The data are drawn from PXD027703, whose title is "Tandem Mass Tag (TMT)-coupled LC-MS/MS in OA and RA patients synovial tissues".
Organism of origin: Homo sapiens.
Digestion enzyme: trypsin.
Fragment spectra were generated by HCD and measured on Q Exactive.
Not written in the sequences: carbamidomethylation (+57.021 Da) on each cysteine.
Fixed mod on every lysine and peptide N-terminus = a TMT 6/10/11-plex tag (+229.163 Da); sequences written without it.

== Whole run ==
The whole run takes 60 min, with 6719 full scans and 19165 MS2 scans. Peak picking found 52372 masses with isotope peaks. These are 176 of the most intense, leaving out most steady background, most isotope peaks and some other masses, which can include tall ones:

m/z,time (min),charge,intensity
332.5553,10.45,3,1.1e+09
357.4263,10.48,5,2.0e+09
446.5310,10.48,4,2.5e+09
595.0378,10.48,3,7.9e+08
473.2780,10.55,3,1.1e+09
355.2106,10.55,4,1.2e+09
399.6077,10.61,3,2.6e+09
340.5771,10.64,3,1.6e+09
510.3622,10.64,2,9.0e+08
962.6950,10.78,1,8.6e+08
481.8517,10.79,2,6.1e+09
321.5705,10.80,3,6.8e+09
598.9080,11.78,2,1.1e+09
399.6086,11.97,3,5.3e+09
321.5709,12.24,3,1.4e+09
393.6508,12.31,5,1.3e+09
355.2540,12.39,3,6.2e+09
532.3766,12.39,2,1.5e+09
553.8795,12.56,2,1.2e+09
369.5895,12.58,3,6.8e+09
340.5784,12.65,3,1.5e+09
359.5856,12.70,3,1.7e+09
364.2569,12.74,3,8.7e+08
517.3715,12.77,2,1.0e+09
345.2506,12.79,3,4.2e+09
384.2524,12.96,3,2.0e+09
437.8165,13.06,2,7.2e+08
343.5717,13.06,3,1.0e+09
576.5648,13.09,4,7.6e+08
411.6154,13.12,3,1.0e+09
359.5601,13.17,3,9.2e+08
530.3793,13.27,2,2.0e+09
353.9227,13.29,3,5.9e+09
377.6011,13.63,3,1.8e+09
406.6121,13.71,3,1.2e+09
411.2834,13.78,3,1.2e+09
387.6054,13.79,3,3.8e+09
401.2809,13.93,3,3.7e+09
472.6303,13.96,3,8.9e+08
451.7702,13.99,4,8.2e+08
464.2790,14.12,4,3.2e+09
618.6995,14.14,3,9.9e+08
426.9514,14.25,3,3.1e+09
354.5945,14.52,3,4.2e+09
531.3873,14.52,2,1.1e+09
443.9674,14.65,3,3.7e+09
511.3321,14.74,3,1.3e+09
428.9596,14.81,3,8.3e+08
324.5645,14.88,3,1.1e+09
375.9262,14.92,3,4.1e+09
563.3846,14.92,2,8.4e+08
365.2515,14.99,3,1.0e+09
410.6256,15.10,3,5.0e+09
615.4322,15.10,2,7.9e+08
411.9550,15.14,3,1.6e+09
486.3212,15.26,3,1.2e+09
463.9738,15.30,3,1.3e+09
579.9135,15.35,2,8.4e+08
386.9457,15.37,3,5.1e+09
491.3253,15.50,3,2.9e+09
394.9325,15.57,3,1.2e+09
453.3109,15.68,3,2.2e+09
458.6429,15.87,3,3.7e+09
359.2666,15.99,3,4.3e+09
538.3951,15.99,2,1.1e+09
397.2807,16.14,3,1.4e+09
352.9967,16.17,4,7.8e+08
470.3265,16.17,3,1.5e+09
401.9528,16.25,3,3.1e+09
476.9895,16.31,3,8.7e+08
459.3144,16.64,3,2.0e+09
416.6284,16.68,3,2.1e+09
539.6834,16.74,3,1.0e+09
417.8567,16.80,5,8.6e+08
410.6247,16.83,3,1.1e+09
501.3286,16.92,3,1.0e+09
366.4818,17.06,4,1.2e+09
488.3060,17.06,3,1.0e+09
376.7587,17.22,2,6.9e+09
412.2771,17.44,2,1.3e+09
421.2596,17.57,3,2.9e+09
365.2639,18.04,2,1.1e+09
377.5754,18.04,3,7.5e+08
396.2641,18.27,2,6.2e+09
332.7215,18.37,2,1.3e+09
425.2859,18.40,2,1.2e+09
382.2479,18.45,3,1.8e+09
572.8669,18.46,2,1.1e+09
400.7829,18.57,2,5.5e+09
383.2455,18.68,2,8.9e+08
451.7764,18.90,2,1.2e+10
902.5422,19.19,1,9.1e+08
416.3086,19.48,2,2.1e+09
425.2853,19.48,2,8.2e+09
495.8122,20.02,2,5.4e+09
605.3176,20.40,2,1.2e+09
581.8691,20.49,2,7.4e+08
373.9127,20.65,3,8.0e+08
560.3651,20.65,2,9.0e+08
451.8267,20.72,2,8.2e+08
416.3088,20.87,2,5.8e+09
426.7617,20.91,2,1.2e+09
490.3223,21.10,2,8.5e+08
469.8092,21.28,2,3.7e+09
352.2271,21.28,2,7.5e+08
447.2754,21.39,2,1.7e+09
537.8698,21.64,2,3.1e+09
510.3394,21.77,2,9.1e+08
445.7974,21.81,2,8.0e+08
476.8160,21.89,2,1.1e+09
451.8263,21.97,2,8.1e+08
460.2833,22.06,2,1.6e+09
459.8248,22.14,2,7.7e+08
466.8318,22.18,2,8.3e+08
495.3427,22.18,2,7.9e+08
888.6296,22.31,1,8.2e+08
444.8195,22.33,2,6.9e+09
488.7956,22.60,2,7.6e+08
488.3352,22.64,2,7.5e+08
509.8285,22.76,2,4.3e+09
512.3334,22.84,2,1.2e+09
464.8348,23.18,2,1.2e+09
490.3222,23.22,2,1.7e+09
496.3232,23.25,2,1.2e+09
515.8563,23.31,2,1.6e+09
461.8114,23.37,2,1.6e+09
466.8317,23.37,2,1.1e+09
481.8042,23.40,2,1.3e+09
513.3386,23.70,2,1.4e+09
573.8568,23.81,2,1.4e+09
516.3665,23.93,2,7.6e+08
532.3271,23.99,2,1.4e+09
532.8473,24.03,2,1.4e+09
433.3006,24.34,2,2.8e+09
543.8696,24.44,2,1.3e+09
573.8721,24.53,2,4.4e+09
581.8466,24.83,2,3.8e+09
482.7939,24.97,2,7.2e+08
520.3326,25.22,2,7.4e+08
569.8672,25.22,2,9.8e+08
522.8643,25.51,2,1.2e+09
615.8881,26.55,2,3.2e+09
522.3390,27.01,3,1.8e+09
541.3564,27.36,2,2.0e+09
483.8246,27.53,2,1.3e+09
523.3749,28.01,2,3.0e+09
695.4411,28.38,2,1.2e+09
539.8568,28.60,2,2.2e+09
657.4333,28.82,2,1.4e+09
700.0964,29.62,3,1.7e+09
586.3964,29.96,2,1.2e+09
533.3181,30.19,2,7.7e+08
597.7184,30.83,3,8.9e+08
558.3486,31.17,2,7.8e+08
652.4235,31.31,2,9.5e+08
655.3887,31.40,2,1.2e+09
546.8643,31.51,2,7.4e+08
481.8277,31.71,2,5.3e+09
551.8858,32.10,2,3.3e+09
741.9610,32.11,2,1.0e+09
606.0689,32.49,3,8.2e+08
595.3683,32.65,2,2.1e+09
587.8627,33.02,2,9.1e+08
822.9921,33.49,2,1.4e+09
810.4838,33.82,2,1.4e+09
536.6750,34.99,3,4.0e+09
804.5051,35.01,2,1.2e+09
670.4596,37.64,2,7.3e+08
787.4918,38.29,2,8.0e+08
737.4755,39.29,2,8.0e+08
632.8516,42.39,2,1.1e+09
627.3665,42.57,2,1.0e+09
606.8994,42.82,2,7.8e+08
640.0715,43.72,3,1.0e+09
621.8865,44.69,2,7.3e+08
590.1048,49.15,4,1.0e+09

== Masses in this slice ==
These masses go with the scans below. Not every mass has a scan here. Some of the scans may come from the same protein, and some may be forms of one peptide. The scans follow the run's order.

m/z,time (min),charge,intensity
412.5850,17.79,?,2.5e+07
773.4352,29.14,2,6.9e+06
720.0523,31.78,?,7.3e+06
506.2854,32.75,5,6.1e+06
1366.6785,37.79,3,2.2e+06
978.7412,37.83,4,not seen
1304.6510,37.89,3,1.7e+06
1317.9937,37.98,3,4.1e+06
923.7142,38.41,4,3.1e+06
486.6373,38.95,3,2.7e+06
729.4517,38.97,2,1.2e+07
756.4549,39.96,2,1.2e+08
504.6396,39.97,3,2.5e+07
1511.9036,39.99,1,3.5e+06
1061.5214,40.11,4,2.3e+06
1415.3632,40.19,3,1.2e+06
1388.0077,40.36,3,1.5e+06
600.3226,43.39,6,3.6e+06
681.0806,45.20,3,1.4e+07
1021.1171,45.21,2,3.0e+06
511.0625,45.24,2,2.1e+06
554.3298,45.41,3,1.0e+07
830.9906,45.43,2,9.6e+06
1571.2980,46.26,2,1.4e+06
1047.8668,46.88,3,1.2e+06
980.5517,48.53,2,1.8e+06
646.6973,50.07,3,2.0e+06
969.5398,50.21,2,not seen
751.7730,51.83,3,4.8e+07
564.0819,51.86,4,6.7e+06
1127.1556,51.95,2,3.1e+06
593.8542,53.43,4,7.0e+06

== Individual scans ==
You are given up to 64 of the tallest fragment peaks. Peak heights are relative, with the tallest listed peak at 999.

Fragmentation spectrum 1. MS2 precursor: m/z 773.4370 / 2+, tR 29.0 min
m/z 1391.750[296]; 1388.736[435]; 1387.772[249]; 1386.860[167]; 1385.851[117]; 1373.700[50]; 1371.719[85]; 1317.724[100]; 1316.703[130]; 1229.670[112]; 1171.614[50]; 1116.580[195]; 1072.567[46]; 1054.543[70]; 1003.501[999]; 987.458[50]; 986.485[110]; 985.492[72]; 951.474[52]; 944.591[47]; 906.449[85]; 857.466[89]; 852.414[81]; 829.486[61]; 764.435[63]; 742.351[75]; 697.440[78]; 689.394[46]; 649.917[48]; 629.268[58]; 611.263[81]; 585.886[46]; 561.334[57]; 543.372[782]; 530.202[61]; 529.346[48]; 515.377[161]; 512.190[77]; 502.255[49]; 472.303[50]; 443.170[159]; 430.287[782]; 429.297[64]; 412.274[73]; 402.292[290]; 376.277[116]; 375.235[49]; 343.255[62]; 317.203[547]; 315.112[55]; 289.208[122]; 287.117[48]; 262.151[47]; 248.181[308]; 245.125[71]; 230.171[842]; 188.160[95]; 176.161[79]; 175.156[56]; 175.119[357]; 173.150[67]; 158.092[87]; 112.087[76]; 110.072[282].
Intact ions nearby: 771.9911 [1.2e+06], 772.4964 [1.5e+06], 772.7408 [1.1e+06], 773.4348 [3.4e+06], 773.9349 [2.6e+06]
Possible peptides:
* SLLPGCQSVISR (prob. 99%)
Protein: Persulfide dioxygenase ETHE1, mitochondrial (ETHE1, O95571)
Labelled peaks:
mz,ion
112.087,Imm-R-NH3
158.092,y(1)-NH3
175.119,y(1)
230.171,tag ion
245.125,y(2)-NH3
262.151,y(2)
289.208,a(1)
315.112,internal PGC
317.203,b(1)
375.235,y(3)
402.292,a(2)
412.274,b(2)-H2O
430.287,b(2)
443.170,internal PGCQ
502.255,y(9)++
515.377,a(3)
530.202,internal PGCQS
543.372,b(3)
561.334,y(5)
629.268,internal PGCQSV
689.394,y(6)
697.440,b(5)
764.435,prec-H2O++
906.449,y(8)
985.492,y(9)-H2O
1003.501,y(9)
1072.567,b(8)
1116.580,y(10)
1229.670,y(11)

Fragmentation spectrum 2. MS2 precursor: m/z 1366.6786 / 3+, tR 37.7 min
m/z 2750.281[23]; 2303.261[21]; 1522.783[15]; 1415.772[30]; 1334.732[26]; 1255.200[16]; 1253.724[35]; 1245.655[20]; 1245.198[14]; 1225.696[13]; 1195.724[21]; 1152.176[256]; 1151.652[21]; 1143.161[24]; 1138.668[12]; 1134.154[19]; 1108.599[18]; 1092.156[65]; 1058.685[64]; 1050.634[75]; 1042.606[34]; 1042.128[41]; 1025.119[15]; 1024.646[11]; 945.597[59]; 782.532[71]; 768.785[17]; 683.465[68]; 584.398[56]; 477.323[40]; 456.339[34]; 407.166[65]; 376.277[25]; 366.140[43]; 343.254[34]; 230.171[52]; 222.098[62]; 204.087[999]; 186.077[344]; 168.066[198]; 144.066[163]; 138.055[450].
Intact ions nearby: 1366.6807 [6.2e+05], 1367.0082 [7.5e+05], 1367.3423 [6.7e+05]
Possible peptides:
* LLQVVYLHSNNITK plus an N-glycan near 1997 Da; its composition is open, taking the precursor as the M+1 isotope peak (prob. 90%)
Protein: Biglycan (BGN, P21810)
Labelled peaks:
mz,ion
138.055,HexNAc fragment
144.066,HexNAc fragment
168.066,HexNAc-2H2O
186.077,HexNAc-H2O
204.087,HexNAc
230.171,tag ion
343.254,b(1)
366.140,HexHexNAc
376.277,y(1)
456.339,b(2)
477.323,y(2)
584.398,b(3)
683.465,b(4)
782.532,b(5)
945.597,b(6)
1050.634,Y0++
1058.685,b(7)
1152.176,Y1++
1253.724,Y2++
1334.732,Y3++
1415.772,Y4++

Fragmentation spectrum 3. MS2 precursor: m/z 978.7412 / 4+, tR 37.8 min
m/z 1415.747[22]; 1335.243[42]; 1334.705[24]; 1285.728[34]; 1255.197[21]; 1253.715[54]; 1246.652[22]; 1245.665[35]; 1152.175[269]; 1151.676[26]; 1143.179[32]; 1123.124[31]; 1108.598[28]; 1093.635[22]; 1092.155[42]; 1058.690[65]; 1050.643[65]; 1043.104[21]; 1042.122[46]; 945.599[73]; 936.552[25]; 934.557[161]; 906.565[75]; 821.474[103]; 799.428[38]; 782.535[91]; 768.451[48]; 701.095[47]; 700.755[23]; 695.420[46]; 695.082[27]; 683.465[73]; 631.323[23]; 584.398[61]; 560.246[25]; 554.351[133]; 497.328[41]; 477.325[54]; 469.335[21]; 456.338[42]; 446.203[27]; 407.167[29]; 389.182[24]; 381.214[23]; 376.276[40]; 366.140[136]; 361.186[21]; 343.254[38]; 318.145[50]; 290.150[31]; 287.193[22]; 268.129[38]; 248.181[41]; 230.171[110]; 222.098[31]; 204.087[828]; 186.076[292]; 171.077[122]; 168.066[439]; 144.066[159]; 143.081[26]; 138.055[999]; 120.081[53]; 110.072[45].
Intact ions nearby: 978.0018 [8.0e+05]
Possible peptides:
* LLQVVYLHSNNITK plus an N-glycan near 1810 Da; its composition is open, taking the precursor as the M+2 isotope peak (prob. 90%)
Protein: Biglycan (BGN, P21810)
Labelled peaks:
mz,ion
110.072,Imm-H
138.055,HexNAc fragment
144.066,HexNAc fragment
168.066,HexNAc-2H2O
186.076,HexNAc-H2O
204.087,HexNAc
230.171,tag ion
287.193,y(3)-NH3++
343.254,b(1)
366.140,HexHexNAc
376.276,y(1)
456.338,b(2)
477.325,y(2)
584.398,b(3)
683.465,b(4)
700.755,Y0+++
701.095,Y0+++ M+1
768.451,Y1+++
782.535,b(5)
945.599,b(6)
1050.643,Y0++
1058.690,b(7)
1152.175,Y1++
1253.715,Y2++

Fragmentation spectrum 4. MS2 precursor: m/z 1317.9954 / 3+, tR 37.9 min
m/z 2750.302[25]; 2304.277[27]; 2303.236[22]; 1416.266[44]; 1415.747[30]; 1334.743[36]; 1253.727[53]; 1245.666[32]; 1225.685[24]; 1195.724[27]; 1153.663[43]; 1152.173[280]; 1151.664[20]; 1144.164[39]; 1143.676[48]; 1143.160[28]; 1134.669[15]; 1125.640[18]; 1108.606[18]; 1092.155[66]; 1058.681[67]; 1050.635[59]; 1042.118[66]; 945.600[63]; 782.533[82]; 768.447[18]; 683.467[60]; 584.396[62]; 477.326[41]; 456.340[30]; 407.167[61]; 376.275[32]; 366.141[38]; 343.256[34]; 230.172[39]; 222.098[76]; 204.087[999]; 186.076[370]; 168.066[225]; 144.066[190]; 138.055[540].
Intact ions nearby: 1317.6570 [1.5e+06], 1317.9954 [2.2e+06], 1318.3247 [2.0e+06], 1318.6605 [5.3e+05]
Possible peptides:
* LLQVVYLHSNNITK with an N-glycan of about 1851 Da, composition not settled, taking the precursor as the M+1 isotope peak (prob. 90%)
Protein: Biglycan (BGN, P21810)
Labelled peaks:
mz,ion
138.055,HexNAc fragment
144.066,HexNAc fragment
168.066,HexNAc-2H2O
186.076,HexNAc-H2O
204.087,HexNAc
230.172,tag ion
343.256,b(1)
366.141,HexHexNAc
376.275,y(1)
456.340,b(2)
477.326,y(2)
584.396,b(3)
683.467,b(4)
768.447,Y1+++
782.533,b(5)
945.600,b(6)
1050.635,Y0++
1058.681,b(7)
1152.173,Y1++
1195.724,b(8)
1253.727,Y2++
1334.743,Y3++
1415.747,Y4++

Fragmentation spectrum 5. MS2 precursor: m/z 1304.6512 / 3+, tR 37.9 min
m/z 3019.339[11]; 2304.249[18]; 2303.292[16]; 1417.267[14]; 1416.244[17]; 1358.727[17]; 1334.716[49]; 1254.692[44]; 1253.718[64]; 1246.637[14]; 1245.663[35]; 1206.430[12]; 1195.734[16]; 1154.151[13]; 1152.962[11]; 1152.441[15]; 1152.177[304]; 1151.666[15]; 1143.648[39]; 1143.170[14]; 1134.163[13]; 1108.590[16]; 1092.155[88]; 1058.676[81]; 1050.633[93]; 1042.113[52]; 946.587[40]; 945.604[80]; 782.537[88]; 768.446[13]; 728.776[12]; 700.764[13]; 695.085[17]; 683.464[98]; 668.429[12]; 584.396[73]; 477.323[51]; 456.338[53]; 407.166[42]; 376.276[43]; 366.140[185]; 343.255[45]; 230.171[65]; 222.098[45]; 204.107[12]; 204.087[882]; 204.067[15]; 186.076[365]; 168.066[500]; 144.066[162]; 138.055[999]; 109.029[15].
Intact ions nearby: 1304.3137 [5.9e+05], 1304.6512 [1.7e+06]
Possible peptides:
* LLQVVYLHSNNITK plus an N-glycan near 1810 Da; its composition is open, taking the precursor as the M+2 isotope peak (prob. 90%)
Protein: Biglycan (BGN, P21810)
Labelled peaks:
mz,ion
138.055,HexNAc fragment
144.066,HexNAc fragment
168.066,HexNAc-2H2O
186.076,HexNAc-H2O
204.087,HexNAc
230.171,tag ion
343.255,b(1)
366.140,HexHexNAc
376.276,y(1)
456.338,b(2)
477.323,y(2)
584.396,b(3)
683.464,b(4)
700.764,Y0+++
768.446,Y1+++
782.537,b(5)
945.604,b(6)
1050.633,Y0++
1058.676,b(7)
1152.177,Y1++
1195.734,b(8)
1253.718,Y2++
1334.716,Y3++

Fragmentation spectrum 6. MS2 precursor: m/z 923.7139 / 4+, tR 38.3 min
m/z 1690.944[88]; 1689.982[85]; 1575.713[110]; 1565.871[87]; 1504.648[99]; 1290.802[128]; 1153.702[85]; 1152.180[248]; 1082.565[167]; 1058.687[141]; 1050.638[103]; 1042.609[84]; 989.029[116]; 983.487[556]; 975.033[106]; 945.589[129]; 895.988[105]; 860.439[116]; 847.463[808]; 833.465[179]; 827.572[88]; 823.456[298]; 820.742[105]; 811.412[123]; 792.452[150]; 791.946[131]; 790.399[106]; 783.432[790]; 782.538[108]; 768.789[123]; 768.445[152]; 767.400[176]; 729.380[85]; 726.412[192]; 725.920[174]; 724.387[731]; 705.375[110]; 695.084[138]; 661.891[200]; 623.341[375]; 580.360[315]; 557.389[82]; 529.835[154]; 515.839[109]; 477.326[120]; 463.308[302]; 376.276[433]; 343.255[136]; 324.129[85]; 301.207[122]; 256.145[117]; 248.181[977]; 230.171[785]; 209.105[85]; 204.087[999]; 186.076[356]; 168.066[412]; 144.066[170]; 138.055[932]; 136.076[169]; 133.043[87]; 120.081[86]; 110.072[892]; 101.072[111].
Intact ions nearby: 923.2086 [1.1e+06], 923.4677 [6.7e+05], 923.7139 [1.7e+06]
Possible peptides:
* LLQVVYLHSNNITK, glycosylated (about 1591 Da of glycan, composition uncertain), taking the precursor as the M+1 isotope peak (prob. 90%)
Protein: Biglycan (BGN, P21810)
Labelled peaks:
mz,ion
101.072,Imm-Q
110.072,Imm-H
136.076,Imm-Y
138.055,HexNAc fragment
144.066,HexNAc fragment
168.066,HexNAc-2H2O
186.076,HexNAc-H2O
204.087,HexNAc
230.171,tag ion
343.255,b(1)
376.276,y(1)
477.326,y(2)
768.445,Y1+++
782.538,b(5)
945.589,b(6)
1050.638,Y0++
1058.687,b(7)
1152.180,Y1++

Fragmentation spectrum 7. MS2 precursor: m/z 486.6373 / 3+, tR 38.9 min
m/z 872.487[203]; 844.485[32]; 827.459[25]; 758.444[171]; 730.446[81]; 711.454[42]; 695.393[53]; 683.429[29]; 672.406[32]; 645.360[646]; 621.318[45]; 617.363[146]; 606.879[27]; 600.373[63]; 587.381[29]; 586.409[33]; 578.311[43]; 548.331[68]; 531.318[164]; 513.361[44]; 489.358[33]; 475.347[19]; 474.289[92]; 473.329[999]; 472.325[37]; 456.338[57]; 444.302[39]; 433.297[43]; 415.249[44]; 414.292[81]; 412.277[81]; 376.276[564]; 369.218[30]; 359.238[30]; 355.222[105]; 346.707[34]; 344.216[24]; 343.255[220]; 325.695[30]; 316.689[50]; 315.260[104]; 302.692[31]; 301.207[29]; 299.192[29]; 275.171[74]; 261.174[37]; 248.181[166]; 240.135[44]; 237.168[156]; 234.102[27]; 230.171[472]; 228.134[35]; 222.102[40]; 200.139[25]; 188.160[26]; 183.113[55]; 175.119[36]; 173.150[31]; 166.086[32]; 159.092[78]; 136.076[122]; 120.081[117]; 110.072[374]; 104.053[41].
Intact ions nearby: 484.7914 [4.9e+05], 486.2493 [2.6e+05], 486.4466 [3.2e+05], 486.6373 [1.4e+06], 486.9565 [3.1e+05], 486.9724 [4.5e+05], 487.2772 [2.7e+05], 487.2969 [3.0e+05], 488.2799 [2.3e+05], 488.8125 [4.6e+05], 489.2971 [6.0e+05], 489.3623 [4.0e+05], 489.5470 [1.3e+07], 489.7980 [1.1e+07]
Possible peptides:
* IMGNLNLPK (prob. 99%)
Protein: Persulfide dioxygenase ETHE1, mitochondrial (ETHE1, O95571)
Labelled peaks:
mz,ion
104.053,Imm-M
200.139,internal NL-CO
228.134,internal NL
230.171,tag ion
237.168,y(2)++
315.260,a(1)
343.255,b(1)
376.276,y(1)
473.329,y(2)
531.318,b(3)
586.409,y(3)
617.363,a(4)
645.360,b(4)
683.429,y(4)-NH3
730.446,a(5)
758.444,b(5)
872.487,b(6)

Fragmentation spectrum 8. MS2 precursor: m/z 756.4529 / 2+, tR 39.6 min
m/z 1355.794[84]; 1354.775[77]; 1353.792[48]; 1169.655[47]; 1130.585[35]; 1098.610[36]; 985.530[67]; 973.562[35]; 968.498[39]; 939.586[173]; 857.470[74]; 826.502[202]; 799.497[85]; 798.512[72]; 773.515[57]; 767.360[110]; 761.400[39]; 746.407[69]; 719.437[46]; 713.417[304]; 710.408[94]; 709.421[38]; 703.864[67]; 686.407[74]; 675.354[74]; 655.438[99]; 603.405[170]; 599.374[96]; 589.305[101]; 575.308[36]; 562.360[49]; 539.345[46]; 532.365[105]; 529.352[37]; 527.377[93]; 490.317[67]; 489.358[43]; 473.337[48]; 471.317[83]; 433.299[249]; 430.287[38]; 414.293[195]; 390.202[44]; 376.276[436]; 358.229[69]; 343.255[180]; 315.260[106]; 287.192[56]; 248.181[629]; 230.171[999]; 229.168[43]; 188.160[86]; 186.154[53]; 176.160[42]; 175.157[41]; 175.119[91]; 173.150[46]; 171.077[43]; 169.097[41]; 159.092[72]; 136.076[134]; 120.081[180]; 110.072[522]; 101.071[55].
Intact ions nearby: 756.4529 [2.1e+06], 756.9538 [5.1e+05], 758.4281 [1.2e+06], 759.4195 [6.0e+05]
Possible peptides:
* LAIQFGNYK (prob. 99%)
Protein: Biglycan (BGN, P21810)
Labelled peaks:
mz,ion
101.071,Imm-Q
120.081,Imm-F
136.076,Imm-Y
230.171,tag ion
315.260,a(1)
343.255,b(1)
376.276,y(1)
414.293,b(2)
527.377,b(3)
539.345,y(2)
655.438,b(4)
710.408,y(4)
857.470,y(5)
968.498,y(6)-NH3
973.562,b(7)
985.530,y(6)
1098.610,y(7)
1169.655,y(8)

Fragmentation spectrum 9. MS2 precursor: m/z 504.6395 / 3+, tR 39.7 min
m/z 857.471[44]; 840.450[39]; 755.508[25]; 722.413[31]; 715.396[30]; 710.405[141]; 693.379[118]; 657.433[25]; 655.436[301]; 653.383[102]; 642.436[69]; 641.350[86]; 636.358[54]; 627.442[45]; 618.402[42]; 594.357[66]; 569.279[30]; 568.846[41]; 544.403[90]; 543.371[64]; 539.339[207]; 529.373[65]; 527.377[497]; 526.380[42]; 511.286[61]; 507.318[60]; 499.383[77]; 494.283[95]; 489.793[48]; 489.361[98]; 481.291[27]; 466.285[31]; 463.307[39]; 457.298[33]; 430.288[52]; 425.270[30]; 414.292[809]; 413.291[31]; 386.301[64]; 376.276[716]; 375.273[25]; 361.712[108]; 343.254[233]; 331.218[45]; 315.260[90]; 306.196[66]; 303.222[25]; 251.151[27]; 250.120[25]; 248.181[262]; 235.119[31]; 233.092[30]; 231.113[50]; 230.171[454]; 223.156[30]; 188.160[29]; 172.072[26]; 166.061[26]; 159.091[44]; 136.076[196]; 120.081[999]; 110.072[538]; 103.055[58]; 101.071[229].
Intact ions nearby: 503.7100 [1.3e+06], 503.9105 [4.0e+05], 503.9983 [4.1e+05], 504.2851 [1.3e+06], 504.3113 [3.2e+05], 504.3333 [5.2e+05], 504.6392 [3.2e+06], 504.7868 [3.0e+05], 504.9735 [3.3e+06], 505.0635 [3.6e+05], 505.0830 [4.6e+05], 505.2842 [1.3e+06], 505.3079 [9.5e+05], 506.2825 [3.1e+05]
The same neutral mass as scan 8, at another charge and at about the same time. The peaks in common include scan 8's b(1), b(2), b(3), b(4), y(1), y(2), y(4) and y(5).
Possible peptides:
* LAIQFGNYK (prob. 99%)
Protein: Biglycan (BGN, P21810)
Labelled peaks:
mz,ion
101.071,Imm-Q
120.081,Imm-F
136.076,Imm-Y
172.072,internal GN
230.171,tag ion
315.260,a(1)
343.254,b(1)
376.276,y(1)
386.301,a(2)
414.292,b(2)
499.383,a(3)
527.377,b(3)
539.339,y(2)
627.442,a(4)
636.358,y(3)-NH3
653.383,y(3)
655.436,b(4)
693.379,y(4)-NH3
710.405,y(4)
840.450,y(5)-NH3
857.471,y(5)

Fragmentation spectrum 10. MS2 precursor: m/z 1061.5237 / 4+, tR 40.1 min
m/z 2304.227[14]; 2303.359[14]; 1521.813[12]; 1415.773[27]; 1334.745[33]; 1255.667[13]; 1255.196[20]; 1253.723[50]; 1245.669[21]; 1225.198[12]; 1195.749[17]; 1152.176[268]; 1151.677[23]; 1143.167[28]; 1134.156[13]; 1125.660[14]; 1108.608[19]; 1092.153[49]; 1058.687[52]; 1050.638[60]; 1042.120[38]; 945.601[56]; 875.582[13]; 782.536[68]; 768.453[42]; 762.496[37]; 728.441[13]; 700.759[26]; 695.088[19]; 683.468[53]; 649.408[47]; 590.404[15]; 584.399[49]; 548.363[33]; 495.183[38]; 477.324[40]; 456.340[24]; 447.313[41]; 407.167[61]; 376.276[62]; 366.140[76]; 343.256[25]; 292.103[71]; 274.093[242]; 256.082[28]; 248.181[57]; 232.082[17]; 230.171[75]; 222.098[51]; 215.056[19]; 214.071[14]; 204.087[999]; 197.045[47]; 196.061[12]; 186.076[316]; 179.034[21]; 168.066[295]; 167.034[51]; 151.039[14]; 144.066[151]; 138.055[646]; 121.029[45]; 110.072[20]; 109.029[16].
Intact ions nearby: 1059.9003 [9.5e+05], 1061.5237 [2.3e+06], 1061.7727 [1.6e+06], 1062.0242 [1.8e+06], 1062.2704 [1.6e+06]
Possible peptides:
* LLQVVYLHSNN[Glycan:HexNAc6Hex3Fuc1NeuAc1]ITK selected as M+1 (prob. 90%)
Protein: Biglycan (BGN, P21810)
Labelled peaks:
mz,ion
110.072,Imm-H
138.055,HexNAc fragment
144.066,HexNAc fragment
168.066,HexNAc-2H2O
186.076,HexNAc-H2O
204.087,HexNAc
230.171,tag ion
274.093,NeuAc-H2O
292.103,NeuAc
343.256,b(1)
366.140,HexHexNAc
376.276,y(1)
456.340,b(2)
477.324,y(2)
584.399,b(3)
590.404,y(3)
683.468,b(4)
700.759,Y0+++
768.453,Y1+++
782.536,b(5)
945.601,b(6)
1050.638,Y0++
1058.687,b(7)
1152.176,Y1++
1195.749,b(8)
1225.198,Y1+Fuc++
1253.723,Y2++
1334.745,Y3++
1415.773,Y4++
2303.359,Y1

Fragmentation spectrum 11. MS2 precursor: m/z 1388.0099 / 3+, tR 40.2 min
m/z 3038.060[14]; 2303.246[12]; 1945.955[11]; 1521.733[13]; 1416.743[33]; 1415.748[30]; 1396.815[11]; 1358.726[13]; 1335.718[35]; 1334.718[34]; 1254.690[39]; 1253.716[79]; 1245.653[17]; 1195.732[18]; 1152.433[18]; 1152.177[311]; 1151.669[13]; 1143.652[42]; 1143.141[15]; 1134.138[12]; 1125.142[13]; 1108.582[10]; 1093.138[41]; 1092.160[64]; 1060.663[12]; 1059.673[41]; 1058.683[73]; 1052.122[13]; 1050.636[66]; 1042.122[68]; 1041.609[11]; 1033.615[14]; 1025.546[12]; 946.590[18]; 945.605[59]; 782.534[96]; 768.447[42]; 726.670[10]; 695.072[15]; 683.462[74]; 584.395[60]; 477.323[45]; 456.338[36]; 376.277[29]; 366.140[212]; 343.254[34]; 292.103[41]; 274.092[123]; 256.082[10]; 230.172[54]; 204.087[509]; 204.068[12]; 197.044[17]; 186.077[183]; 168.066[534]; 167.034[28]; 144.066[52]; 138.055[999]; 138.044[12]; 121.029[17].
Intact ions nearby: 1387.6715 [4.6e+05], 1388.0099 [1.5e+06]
Possible peptides:
* LLQVVYLHSNNITK, glycosylated (about 2061 Da of glycan, composition uncertain), taking the precursor as the M+1 isotope peak (prob. 90%)
Protein: Biglycan (BGN, P21810)
Labelled peaks:
mz,ion
138.055,HexNAc fragment
144.066,HexNAc fragment
168.066,HexNAc-2H2O
186.077,HexNAc-H2O
204.087,HexNAc
230.172,tag ion
343.254,b(1)
366.140,HexHexNAc
376.277,y(1)
456.338,b(2)
477.323,y(2)
584.395,b(3)
683.462,b(4)
768.447,Y1+++
782.534,b(5)
945.605,b(6)
1025.546,y(7)-NH3
1050.636,Y0++
1058.683,b(7)
1152.177,Y1++
1195.732,b(8)
1253.716,Y2++
1396.815,b(10)
1415.748,Y4++

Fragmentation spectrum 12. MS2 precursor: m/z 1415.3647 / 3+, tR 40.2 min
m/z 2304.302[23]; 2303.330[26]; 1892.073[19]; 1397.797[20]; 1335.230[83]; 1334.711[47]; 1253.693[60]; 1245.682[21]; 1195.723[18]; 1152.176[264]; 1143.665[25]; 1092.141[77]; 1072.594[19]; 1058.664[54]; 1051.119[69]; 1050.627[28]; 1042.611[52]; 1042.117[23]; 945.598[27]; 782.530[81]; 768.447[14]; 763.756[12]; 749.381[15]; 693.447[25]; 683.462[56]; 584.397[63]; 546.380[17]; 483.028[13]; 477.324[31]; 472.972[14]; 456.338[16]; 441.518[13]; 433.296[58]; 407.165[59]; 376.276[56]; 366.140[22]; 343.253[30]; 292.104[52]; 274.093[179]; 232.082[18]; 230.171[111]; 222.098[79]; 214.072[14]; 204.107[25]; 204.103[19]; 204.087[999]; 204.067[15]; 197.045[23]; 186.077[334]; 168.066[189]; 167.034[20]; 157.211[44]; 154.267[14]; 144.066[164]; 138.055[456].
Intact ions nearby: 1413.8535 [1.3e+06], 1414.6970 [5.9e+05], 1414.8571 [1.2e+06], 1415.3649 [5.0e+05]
Possible peptides:
* LLQVVYLHSNNITK carrying about 2143 Da of N-glycan of unsettled composition, taking the precursor as the M+1 isotope peak (prob. 90%)
Protein: Biglycan (BGN, P21810)
Labelled peaks:
mz,ion
138.055,HexNAc fragment
144.066,HexNAc fragment
168.066,HexNAc-2H2O
186.077,HexNAc-H2O
204.087,HexNAc
230.171,tag ion
343.253,b(1)
366.140,HexHexNAc
376.276,y(1)
456.338,b(2)
477.324,y(2)
584.397,b(3)
683.462,b(4)
768.447,Y1+++
782.530,b(5)
945.598,b(6)
1050.627,Y0++
1058.664,b(7)
1152.176,Y1++
1195.723,b(8)
1253.693,Y2++
2303.330,Y1

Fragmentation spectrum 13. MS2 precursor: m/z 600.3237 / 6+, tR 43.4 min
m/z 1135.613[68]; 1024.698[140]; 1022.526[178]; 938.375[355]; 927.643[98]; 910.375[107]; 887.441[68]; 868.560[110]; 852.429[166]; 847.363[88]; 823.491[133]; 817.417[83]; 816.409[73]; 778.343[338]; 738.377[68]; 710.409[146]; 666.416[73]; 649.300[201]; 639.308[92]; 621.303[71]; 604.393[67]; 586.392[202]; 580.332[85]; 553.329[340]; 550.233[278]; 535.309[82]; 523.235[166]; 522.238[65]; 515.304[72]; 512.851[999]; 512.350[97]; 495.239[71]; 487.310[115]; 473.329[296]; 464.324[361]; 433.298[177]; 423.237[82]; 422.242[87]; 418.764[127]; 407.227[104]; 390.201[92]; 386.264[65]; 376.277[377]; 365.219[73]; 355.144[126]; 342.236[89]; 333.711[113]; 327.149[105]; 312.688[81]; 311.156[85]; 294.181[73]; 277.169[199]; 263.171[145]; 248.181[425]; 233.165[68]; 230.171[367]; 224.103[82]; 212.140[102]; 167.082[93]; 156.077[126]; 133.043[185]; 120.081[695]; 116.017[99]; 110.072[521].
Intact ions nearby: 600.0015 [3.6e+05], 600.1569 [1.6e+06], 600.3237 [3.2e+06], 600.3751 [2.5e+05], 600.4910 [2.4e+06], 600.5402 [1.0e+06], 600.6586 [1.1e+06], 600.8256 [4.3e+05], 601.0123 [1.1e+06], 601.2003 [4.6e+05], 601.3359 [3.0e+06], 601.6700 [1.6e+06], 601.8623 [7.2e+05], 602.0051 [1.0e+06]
Possible peptides:
* CCVECPPCPAPPVAGPSVFLFPPKPK selected as M+1 (prob. 90%)
Protein: Immunoglobulin heavy constant gamma 2 (IGHG2, P01859)
Labelled peaks:
mz,ion
120.081,Imm-F
133.043,Imm-C(cam)
230.171,tag ion
294.181,internal PPV
342.236,y(5)+++
355.144,internal CPP
365.219,internal APPV
376.277,y(1)
390.201,b(1)
422.242,internal PPVAG
464.324,y(4)++
473.329,y(2)
512.851,y(5)++
522.238,a(2)
523.235,internal PPCPA
550.233,b(2)
621.303,a(3)
649.300,b(3)
778.343,b(4)
910.375,a(5)
927.643,y(4)
938.375,b(5)
1024.698,y(5)

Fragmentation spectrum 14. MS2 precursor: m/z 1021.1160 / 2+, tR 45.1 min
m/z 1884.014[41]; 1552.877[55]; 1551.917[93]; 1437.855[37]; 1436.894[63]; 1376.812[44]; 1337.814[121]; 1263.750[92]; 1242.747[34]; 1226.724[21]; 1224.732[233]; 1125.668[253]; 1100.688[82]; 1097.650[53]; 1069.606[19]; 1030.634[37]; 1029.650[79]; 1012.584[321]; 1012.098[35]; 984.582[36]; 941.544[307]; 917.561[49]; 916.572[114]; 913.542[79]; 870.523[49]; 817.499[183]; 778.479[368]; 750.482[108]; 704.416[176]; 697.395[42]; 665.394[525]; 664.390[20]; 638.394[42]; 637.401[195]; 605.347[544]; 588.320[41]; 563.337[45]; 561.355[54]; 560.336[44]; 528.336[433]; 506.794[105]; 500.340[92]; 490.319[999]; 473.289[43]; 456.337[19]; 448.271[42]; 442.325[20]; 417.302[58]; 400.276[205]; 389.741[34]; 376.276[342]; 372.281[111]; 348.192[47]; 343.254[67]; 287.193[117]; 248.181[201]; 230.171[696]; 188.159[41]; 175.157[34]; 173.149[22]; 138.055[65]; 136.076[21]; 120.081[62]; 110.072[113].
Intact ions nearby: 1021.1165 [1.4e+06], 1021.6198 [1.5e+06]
Possible peptides:
* GLQHLYALVLVN[Deamidated]NK (prob. 99%)
Protein: Biglycan (BGN, P21810)
Labelled peaks:
mz,ion
110.072,Imm-H
136.076,Imm-Y
230.171,tag ion
287.193,b(1)
348.192,internal LYA
372.281,a(2)
376.276,y(1)
400.276,b(2)
473.289,y(2)-NH3
490.319,y(2)
500.340,a(3)
506.794,b(7)++
528.336,b(3)
563.337,b(8)++
588.320,y(3)-NH3
605.347,y(3)
637.401,a(4)
665.394,b(4)
704.416,y(4)
750.482,a(5)
778.479,b(5)
817.499,y(5)
913.542,a(6)
916.572,y(6)
941.544,b(6)
984.582,a(7)
1012.584,b(7)
1029.650,y(7)
1100.688,y(8)
1125.668,b(8)
1224.732,b(9)
1263.750,y(9)
1337.814,b(10)
1436.894,b(11)
1551.917,b(12)

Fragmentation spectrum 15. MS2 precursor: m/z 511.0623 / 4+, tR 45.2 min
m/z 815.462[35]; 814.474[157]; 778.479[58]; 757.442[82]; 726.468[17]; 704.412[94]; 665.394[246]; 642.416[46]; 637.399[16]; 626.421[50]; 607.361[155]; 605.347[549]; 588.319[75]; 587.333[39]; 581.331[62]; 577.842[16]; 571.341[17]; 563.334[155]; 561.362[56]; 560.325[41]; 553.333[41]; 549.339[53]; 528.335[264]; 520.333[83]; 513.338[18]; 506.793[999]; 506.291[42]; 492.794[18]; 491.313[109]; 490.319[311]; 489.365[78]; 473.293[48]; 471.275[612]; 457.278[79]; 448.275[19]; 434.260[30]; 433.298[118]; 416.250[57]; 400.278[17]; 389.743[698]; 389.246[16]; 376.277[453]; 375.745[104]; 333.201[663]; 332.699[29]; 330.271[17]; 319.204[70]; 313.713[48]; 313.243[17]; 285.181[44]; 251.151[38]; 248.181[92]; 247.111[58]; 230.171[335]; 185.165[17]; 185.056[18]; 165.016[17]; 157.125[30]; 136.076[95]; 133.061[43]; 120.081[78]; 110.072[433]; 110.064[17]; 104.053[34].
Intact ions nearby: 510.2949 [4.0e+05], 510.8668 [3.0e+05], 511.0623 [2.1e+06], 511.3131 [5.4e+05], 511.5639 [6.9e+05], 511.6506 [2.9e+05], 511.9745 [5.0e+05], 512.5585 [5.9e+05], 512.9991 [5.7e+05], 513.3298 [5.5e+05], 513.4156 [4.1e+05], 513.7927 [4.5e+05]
The same neutral mass as scan 14, at another charge and at about the same time. The peaks in common include scan 14's b(4), b(5), b(7)++, b(8)++, y(1), y(2), y(3) and y(4).
Possible peptides:
* GLQHLYALVLVN[Deamidated]NK (prob. 90%)
* GLQHLYALVLVNN[Deamidated]K (prob. 5%)
These differ only in where the modification sits.
Protein: Biglycan (BGN, P21810)
Labelled peaks under the best match:
mz,ion
110.072,Imm-H
136.076,Imm-Y
230.171,tag ion
251.151,internal HL
333.201,b(4)++
376.277,y(1)
389.743,b(5)++
400.278,b(2)
471.275,b(6)++
473.293,y(2)-NH3
490.319,y(2)
506.793,b(7)++
528.335,b(3)
563.334,b(8)++
587.333,y(3)-H2O
588.319,y(3)-NH3
605.347,y(3)
637.399,a(4)
665.394,b(4)
704.412,y(4)
778.479,b(5)

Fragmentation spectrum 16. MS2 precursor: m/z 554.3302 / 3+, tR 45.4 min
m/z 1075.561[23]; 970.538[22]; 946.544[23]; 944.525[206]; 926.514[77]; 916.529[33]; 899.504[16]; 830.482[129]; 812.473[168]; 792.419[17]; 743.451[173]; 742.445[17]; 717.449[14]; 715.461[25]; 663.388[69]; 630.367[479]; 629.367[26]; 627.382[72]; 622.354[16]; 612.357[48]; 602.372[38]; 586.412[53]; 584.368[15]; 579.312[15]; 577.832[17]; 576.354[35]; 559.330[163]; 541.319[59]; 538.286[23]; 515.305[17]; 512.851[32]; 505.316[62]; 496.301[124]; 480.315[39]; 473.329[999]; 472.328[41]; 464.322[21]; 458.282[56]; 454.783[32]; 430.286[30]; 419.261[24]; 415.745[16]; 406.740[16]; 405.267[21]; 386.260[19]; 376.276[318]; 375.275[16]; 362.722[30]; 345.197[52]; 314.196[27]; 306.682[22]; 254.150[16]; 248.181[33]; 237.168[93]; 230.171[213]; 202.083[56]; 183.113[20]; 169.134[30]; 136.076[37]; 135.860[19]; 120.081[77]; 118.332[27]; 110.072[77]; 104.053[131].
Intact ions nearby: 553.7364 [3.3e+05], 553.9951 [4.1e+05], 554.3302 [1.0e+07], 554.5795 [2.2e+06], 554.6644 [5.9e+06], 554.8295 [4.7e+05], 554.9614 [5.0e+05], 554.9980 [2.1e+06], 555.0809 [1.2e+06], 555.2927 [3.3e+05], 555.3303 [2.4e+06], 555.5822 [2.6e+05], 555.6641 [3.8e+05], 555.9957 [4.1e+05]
Possible peptides:
* DLTALSNMLPK (prob. 99%)
Protein: Aminopeptidase N (ANPEP, P15144)
Labelled peaks:
mz,ion
104.053,Imm-M
202.083,internal SN
230.171,tag ion
237.168,y(2)++
345.197,b(1)
376.276,y(1)
430.286,a(2)
458.282,b(2)
473.329,y(2)
541.319,b(3)-H2O
559.330,b(3)
586.412,y(3)
602.372,a(4)
612.357,b(4)-H2O
630.367,b(4)
715.461,a(5)
717.449,y(4)
743.451,b(5)
812.473,b(6)-H2O
830.482,b(6)
916.529,a(7)
926.514,b(7)-H2O
944.525,b(7)
1075.561,b(8)

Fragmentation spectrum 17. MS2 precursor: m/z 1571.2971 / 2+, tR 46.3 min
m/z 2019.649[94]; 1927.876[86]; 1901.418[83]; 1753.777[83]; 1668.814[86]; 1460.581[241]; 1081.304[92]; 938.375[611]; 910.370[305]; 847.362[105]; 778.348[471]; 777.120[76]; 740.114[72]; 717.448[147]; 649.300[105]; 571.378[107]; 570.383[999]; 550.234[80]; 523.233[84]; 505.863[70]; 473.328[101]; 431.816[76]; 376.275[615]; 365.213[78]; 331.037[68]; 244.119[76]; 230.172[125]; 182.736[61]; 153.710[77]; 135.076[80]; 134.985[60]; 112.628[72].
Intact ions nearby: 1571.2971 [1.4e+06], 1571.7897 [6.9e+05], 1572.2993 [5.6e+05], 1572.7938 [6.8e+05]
Possible peptides:
* CCVECPPCPAPPVAGPSVFLFPPK (prob. 90%)
Protein: Immunoglobulin heavy constant gamma 2 (IGHG2, P01859)
Labelled peaks:
mz,ion
230.172,tag ion
376.275,y(1)
473.328,y(2)
523.233,internal PPCPA
550.234,b(2)
570.383,y(3)
649.300,b(3)
717.448,y(4)
778.348,b(4)
938.375,b(5)
1460.581,b(10)
1753.777,b(13)

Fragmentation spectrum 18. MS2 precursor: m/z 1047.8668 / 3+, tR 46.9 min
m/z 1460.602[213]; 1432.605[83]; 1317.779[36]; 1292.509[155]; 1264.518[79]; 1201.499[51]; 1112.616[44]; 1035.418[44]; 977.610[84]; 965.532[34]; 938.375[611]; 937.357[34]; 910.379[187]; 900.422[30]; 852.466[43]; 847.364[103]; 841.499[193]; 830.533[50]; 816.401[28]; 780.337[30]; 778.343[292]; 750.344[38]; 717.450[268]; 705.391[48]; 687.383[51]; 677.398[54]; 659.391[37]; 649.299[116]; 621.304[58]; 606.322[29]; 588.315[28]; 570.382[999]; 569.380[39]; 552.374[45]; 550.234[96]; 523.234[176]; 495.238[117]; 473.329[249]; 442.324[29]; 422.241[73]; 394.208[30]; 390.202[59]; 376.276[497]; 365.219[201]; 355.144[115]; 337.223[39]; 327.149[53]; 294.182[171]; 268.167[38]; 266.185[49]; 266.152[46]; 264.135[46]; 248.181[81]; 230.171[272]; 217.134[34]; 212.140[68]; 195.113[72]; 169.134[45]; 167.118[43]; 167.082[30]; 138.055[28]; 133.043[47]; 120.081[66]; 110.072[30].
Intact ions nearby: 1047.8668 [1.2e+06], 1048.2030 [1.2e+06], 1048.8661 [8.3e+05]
Same neutral mass as scan 17, in a different charge state. The peaks in common include scan 17's b(3), b(4), b(5), b(10), y(1), y(2), y(3) and y(4).
Possible peptides:
* CCVECPPCPAPPVAGPSVFLFPPK (prob. 99%)
Protein: Immunoglobulin heavy constant gamma 2 (IGHG2, P01859)
Labelled peaks:
mz,ion
120.081,Imm-F
133.043,Imm-C(cam)
167.118,internal PP-CO
195.113,internal PP
230.171,tag ion
266.152,internal PAP
268.167,internal PVA
294.182,internal PPV
355.144,internal CPP
365.219,internal APPV
376.276,y(1)
390.202,b(1)
422.241,internal PPVAG
473.329,y(2)
523.234,internal PPCPA
550.234,b(2)
552.374,y(3)-H2O
570.382,y(3)
621.304,a(3)
649.299,b(3)
659.391,y(10)++
717.450,y(4)
750.344,a(4)
778.343,b(4)
830.533,y(5)
841.499,y(14)++
910.379,a(5)
938.375,b(5)
977.610,y(6)
1035.418,b(6)
1264.518,a(8)
1292.509,b(8)
1317.779,y(10)
1432.605,a(10)
1460.602,b(10)

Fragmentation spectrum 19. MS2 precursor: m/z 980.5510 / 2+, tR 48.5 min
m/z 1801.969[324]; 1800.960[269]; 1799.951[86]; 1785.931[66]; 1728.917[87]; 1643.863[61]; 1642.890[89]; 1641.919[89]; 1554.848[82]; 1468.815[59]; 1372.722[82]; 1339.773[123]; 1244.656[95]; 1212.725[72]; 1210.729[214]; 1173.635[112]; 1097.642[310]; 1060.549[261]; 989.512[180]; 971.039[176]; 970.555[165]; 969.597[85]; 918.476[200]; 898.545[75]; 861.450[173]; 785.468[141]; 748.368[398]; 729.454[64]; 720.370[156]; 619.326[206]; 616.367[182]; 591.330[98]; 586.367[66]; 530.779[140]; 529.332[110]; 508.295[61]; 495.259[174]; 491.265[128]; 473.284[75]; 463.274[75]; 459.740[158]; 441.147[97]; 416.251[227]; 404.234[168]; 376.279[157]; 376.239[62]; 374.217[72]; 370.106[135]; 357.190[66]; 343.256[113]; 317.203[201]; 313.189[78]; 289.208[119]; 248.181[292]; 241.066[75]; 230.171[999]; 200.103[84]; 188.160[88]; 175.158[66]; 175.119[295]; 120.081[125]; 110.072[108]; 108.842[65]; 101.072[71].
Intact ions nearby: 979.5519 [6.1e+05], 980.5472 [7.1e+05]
Possible peptides:
* LSGVQAELALQEESVR selected as M+2 (prob. 75%)
Protein: Rootletin (CROCC, Q5TZA2), if the peptide is right
Labelled peaks:
mz,ion
101.072,Imm-Q
175.119,y(1)
230.171,tag ion
343.256,b(1)
586.367,b(4)
785.468,b(6)
970.555,prec-H2O++
971.039,prec-NH3++
1244.656,y(11)
1339.773,b(11)
1372.722,y(12)
1468.815,b(12)

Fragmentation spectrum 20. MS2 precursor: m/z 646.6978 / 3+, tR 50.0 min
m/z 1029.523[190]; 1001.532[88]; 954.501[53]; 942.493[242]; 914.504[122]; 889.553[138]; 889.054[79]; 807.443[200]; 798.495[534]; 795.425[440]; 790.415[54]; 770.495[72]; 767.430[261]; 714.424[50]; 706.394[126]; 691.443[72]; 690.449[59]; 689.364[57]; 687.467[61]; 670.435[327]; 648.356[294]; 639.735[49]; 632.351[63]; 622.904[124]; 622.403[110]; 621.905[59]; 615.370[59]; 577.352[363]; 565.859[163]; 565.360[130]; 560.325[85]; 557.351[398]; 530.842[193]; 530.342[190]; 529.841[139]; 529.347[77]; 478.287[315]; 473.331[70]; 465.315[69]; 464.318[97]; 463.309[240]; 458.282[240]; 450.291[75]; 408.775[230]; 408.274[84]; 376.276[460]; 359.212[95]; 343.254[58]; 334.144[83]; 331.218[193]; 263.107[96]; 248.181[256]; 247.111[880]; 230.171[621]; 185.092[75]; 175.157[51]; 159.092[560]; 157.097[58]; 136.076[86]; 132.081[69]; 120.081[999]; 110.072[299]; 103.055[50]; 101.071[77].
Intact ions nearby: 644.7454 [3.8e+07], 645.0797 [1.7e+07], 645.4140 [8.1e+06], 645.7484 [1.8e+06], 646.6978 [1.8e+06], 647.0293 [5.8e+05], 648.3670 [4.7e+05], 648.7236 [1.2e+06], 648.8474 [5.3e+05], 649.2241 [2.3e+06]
Possible peptides:
* EVVLQWFTENSK (prob. 99%)
Protein: Aminopeptidase N (ANPEP, P15144)
Labelled peaks:
mz,ion
101.071,Imm-Q
120.081,Imm-F
159.092,Imm-W
230.171,tag ion
331.218,a(1)
359.212,b(1)
376.276,y(1)
458.282,b(2)
463.309,y(2)
557.351,b(3)
560.325,y(3)-NH3
577.352,y(3)
670.435,b(4)
689.364,y(4)-NH3
706.394,y(4)
770.495,a(5)
790.415,y(5)-NH3
798.495,b(5)
807.443,y(5)

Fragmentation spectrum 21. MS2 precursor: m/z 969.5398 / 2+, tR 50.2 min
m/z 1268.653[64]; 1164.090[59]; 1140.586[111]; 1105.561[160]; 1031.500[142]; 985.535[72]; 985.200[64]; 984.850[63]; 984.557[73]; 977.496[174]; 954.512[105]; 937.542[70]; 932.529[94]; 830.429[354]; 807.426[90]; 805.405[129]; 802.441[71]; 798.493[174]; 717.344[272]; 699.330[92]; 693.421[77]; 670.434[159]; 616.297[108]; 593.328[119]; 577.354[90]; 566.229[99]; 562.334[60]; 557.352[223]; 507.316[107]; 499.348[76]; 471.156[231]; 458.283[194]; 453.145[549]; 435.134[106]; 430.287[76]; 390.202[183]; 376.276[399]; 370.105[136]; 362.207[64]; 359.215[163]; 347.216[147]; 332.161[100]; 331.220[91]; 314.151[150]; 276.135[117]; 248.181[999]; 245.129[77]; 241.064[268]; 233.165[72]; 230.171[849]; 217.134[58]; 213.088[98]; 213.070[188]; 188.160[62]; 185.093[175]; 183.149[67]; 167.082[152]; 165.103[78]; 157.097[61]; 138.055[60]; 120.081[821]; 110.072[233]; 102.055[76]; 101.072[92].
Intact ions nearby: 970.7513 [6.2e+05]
The same neutral mass as scan 20, in a different charge state and at about the same time. Shared peaks include that scan's b(1), b(2), b(3), b(4), b(5), y(1) and y(3).
Possible peptides:
* EVVLQWFTENSK (prob. 99%)
Protein: Aminopeptidase N (ANPEP, P15144)
Labelled peaks:
mz,ion
101.072,Imm-Q
102.055,Imm-E
120.081,Imm-F
230.171,tag ion
331.220,a(1)
359.215,b(1)
376.276,y(1)
430.287,a(2)
458.283,b(2)
557.352,b(3)
577.354,y(3)
670.434,b(4)
798.493,b(5)
954.512,y(6)
984.557,b(6)
1140.586,y(7)
1268.653,y(8)

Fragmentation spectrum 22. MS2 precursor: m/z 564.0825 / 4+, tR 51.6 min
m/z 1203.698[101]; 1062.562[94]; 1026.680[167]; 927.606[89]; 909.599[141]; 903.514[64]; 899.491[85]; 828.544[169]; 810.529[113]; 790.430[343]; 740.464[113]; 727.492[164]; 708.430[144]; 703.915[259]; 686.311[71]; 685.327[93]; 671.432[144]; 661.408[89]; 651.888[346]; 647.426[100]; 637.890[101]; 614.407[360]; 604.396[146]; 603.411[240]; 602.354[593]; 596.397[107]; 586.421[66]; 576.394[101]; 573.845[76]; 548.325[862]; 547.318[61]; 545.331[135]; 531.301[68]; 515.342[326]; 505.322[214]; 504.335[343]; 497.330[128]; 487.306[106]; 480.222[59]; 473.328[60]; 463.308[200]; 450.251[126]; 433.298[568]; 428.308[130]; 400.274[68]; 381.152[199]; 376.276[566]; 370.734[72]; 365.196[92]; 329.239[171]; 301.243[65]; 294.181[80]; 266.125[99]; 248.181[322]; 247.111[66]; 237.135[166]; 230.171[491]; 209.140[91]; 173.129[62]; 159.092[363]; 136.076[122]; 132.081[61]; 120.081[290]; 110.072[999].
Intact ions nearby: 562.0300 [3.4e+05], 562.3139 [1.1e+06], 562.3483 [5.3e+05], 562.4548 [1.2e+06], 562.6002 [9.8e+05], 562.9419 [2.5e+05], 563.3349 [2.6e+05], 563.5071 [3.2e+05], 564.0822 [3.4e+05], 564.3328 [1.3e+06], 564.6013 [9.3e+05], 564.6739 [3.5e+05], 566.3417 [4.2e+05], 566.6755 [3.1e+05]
Possible peptides:
* VVSVLTVVHQDWLN[Deamidated]GK (prob. 99%)
Protein: Immunoglobulin heavy constant gamma 2 (IGHG2, P01859)
Labelled peaks:
mz,ion
110.072,Imm-H
159.092,Imm-W
209.140,internal VH-CO
230.171,tag ion
237.135,internal VH
266.125,internal HQ
301.243,a(1)
329.239,b(1)
365.196,internal VHQ
376.276,y(1)
381.152,internal HQD
428.308,b(2)
433.298,y(2)
480.222,internal VHQD
497.330,b(3)-H2O
515.342,b(3)
531.301,y(3)-NH3
548.325,y(3)
596.397,b(4)-H2O
614.407,b(4)
637.890,b(10)-NH3++
661.408,y(4)
703.915,b(11)++
727.492,b(5)
810.529,b(6)-H2O
828.544,b(6)
909.599,b(7)-H2O
927.606,b(7)
1026.680,b(8)

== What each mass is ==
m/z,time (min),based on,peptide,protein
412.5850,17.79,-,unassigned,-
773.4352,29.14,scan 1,SLLPGCQSVISR,ETHE1
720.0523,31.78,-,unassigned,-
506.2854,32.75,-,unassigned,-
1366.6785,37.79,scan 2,"LLQVVYLHSNNITK carrying about 1997 Da of N-glycan of unsettled composition, taking the precursor as the M+1 isotope peak",BGN
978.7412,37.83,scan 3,"LLQVVYLHSNNITK with an N-glycan of about 1810 Da, composition not settled, taking the precursor as the M+2 isotope peak",BGN
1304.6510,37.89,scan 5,"LLQVVYLHSNNITK, glycosylated (about 1810 Da of glycan, composition uncertain), taking the precursor as the M+2 isotope peak",BGN
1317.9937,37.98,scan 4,"LLQVVYLHSNNITK with an N-glycan of about 1851 Da, composition not settled, taking the precursor as the M+1 isotope peak",BGN
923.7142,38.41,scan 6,"LLQVVYLHSNNITK, glycosylated (about 1591 Da of glycan, composition uncertain), taking the precursor as the M+1 isotope peak",BGN
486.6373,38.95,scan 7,IMGNLNLPK,ETHE1
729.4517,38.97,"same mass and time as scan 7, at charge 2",IMGNLNLPK,ETHE1
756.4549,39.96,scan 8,LAIQFGNYK,BGN
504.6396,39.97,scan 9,LAIQFGNYK,BGN
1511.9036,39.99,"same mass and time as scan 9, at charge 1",LAIQFGNYK,BGN
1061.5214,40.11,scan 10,LLQVVYLHSNN[Glycan:HexNAc6Hex3Fuc1NeuAc1]ITK selected as M+1,BGN
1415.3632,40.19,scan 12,"LLQVVYLHSNNITK, glycosylated (about 2143 Da of glycan, composition uncertain), taking the precursor as the M+1 isotope peak",BGN
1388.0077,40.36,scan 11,"LLQVVYLHSNNITK with an N-glycan of about 2061 Da, composition not settled, taking the precursor as the M+1 isotope peak",BGN
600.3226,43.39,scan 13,CCVECPPCPAPPVAGPSVFLFPPKPK selected as M+1,IGHG2
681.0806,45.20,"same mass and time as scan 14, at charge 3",GLQHLYALVLVN[Deamidated]NK,BGN
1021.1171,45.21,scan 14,GLQHLYALVLVN[Deamidated]NK,BGN
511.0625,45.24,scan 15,GLQHLYALVLVN[Deamidated]NK (site uncertain),BGN
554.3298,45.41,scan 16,DLTALSNMLPK,ANPEP
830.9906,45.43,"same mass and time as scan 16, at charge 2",DLTALSNMLPK,ANPEP
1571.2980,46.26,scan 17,CCVECPPCPAPPVAGPSVFLFPPK,IGHG2
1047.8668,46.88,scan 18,CCVECPPCPAPPVAGPSVFLFPPK,IGHG2
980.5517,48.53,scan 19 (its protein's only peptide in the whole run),LSGVQAELALQEESVR selected as M+2 (uncertain),"CROCC, if the peptide is right (rests on one peptide)"
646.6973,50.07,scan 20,EVVLQWFTENSK,ANPEP
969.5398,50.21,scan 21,EVVLQWFTENSK,ANPEP
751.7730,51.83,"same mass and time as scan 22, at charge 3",VVSVLTVVHQDWLN[Deamidated]GK,IGHG2
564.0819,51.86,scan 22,VVSVLTVVHQDWLN[Deamidated]GK,IGHG2
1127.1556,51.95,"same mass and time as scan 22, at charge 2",VVSVLTVVHQDWLN[Deamidated]GK,IGHG2
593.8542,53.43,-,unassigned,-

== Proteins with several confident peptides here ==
- Scans 1 and 7: 2 peptides of Persulfide dioxygenase ETHE1, mitochondrial (ETHE1, O95571). These scans cover residues 93-104 and 225-233 of its 254 residues.
- Scans 2, 3, 4, 5, 6, 8, 9, 10, 11, 12, 14 and 15: 3 peptides of Biglycan (BGN, P21810). These scans cover residues 112-125, 301-314 and 359-367 of its 368 residues.
- Scans 13, 17, 18 and 22: 3 peptides of Immunoglobulin heavy constant gamma 2 (IGHG2, P01859). These scans cover residues 102-127 and 181-196 of its 395 residues.
- Scans 16, 20 and 21: 2 peptides of Aminopeptidase N (ANPEP, P15144). These scans cover residues 242-252 and 956-967 of its 967 residues.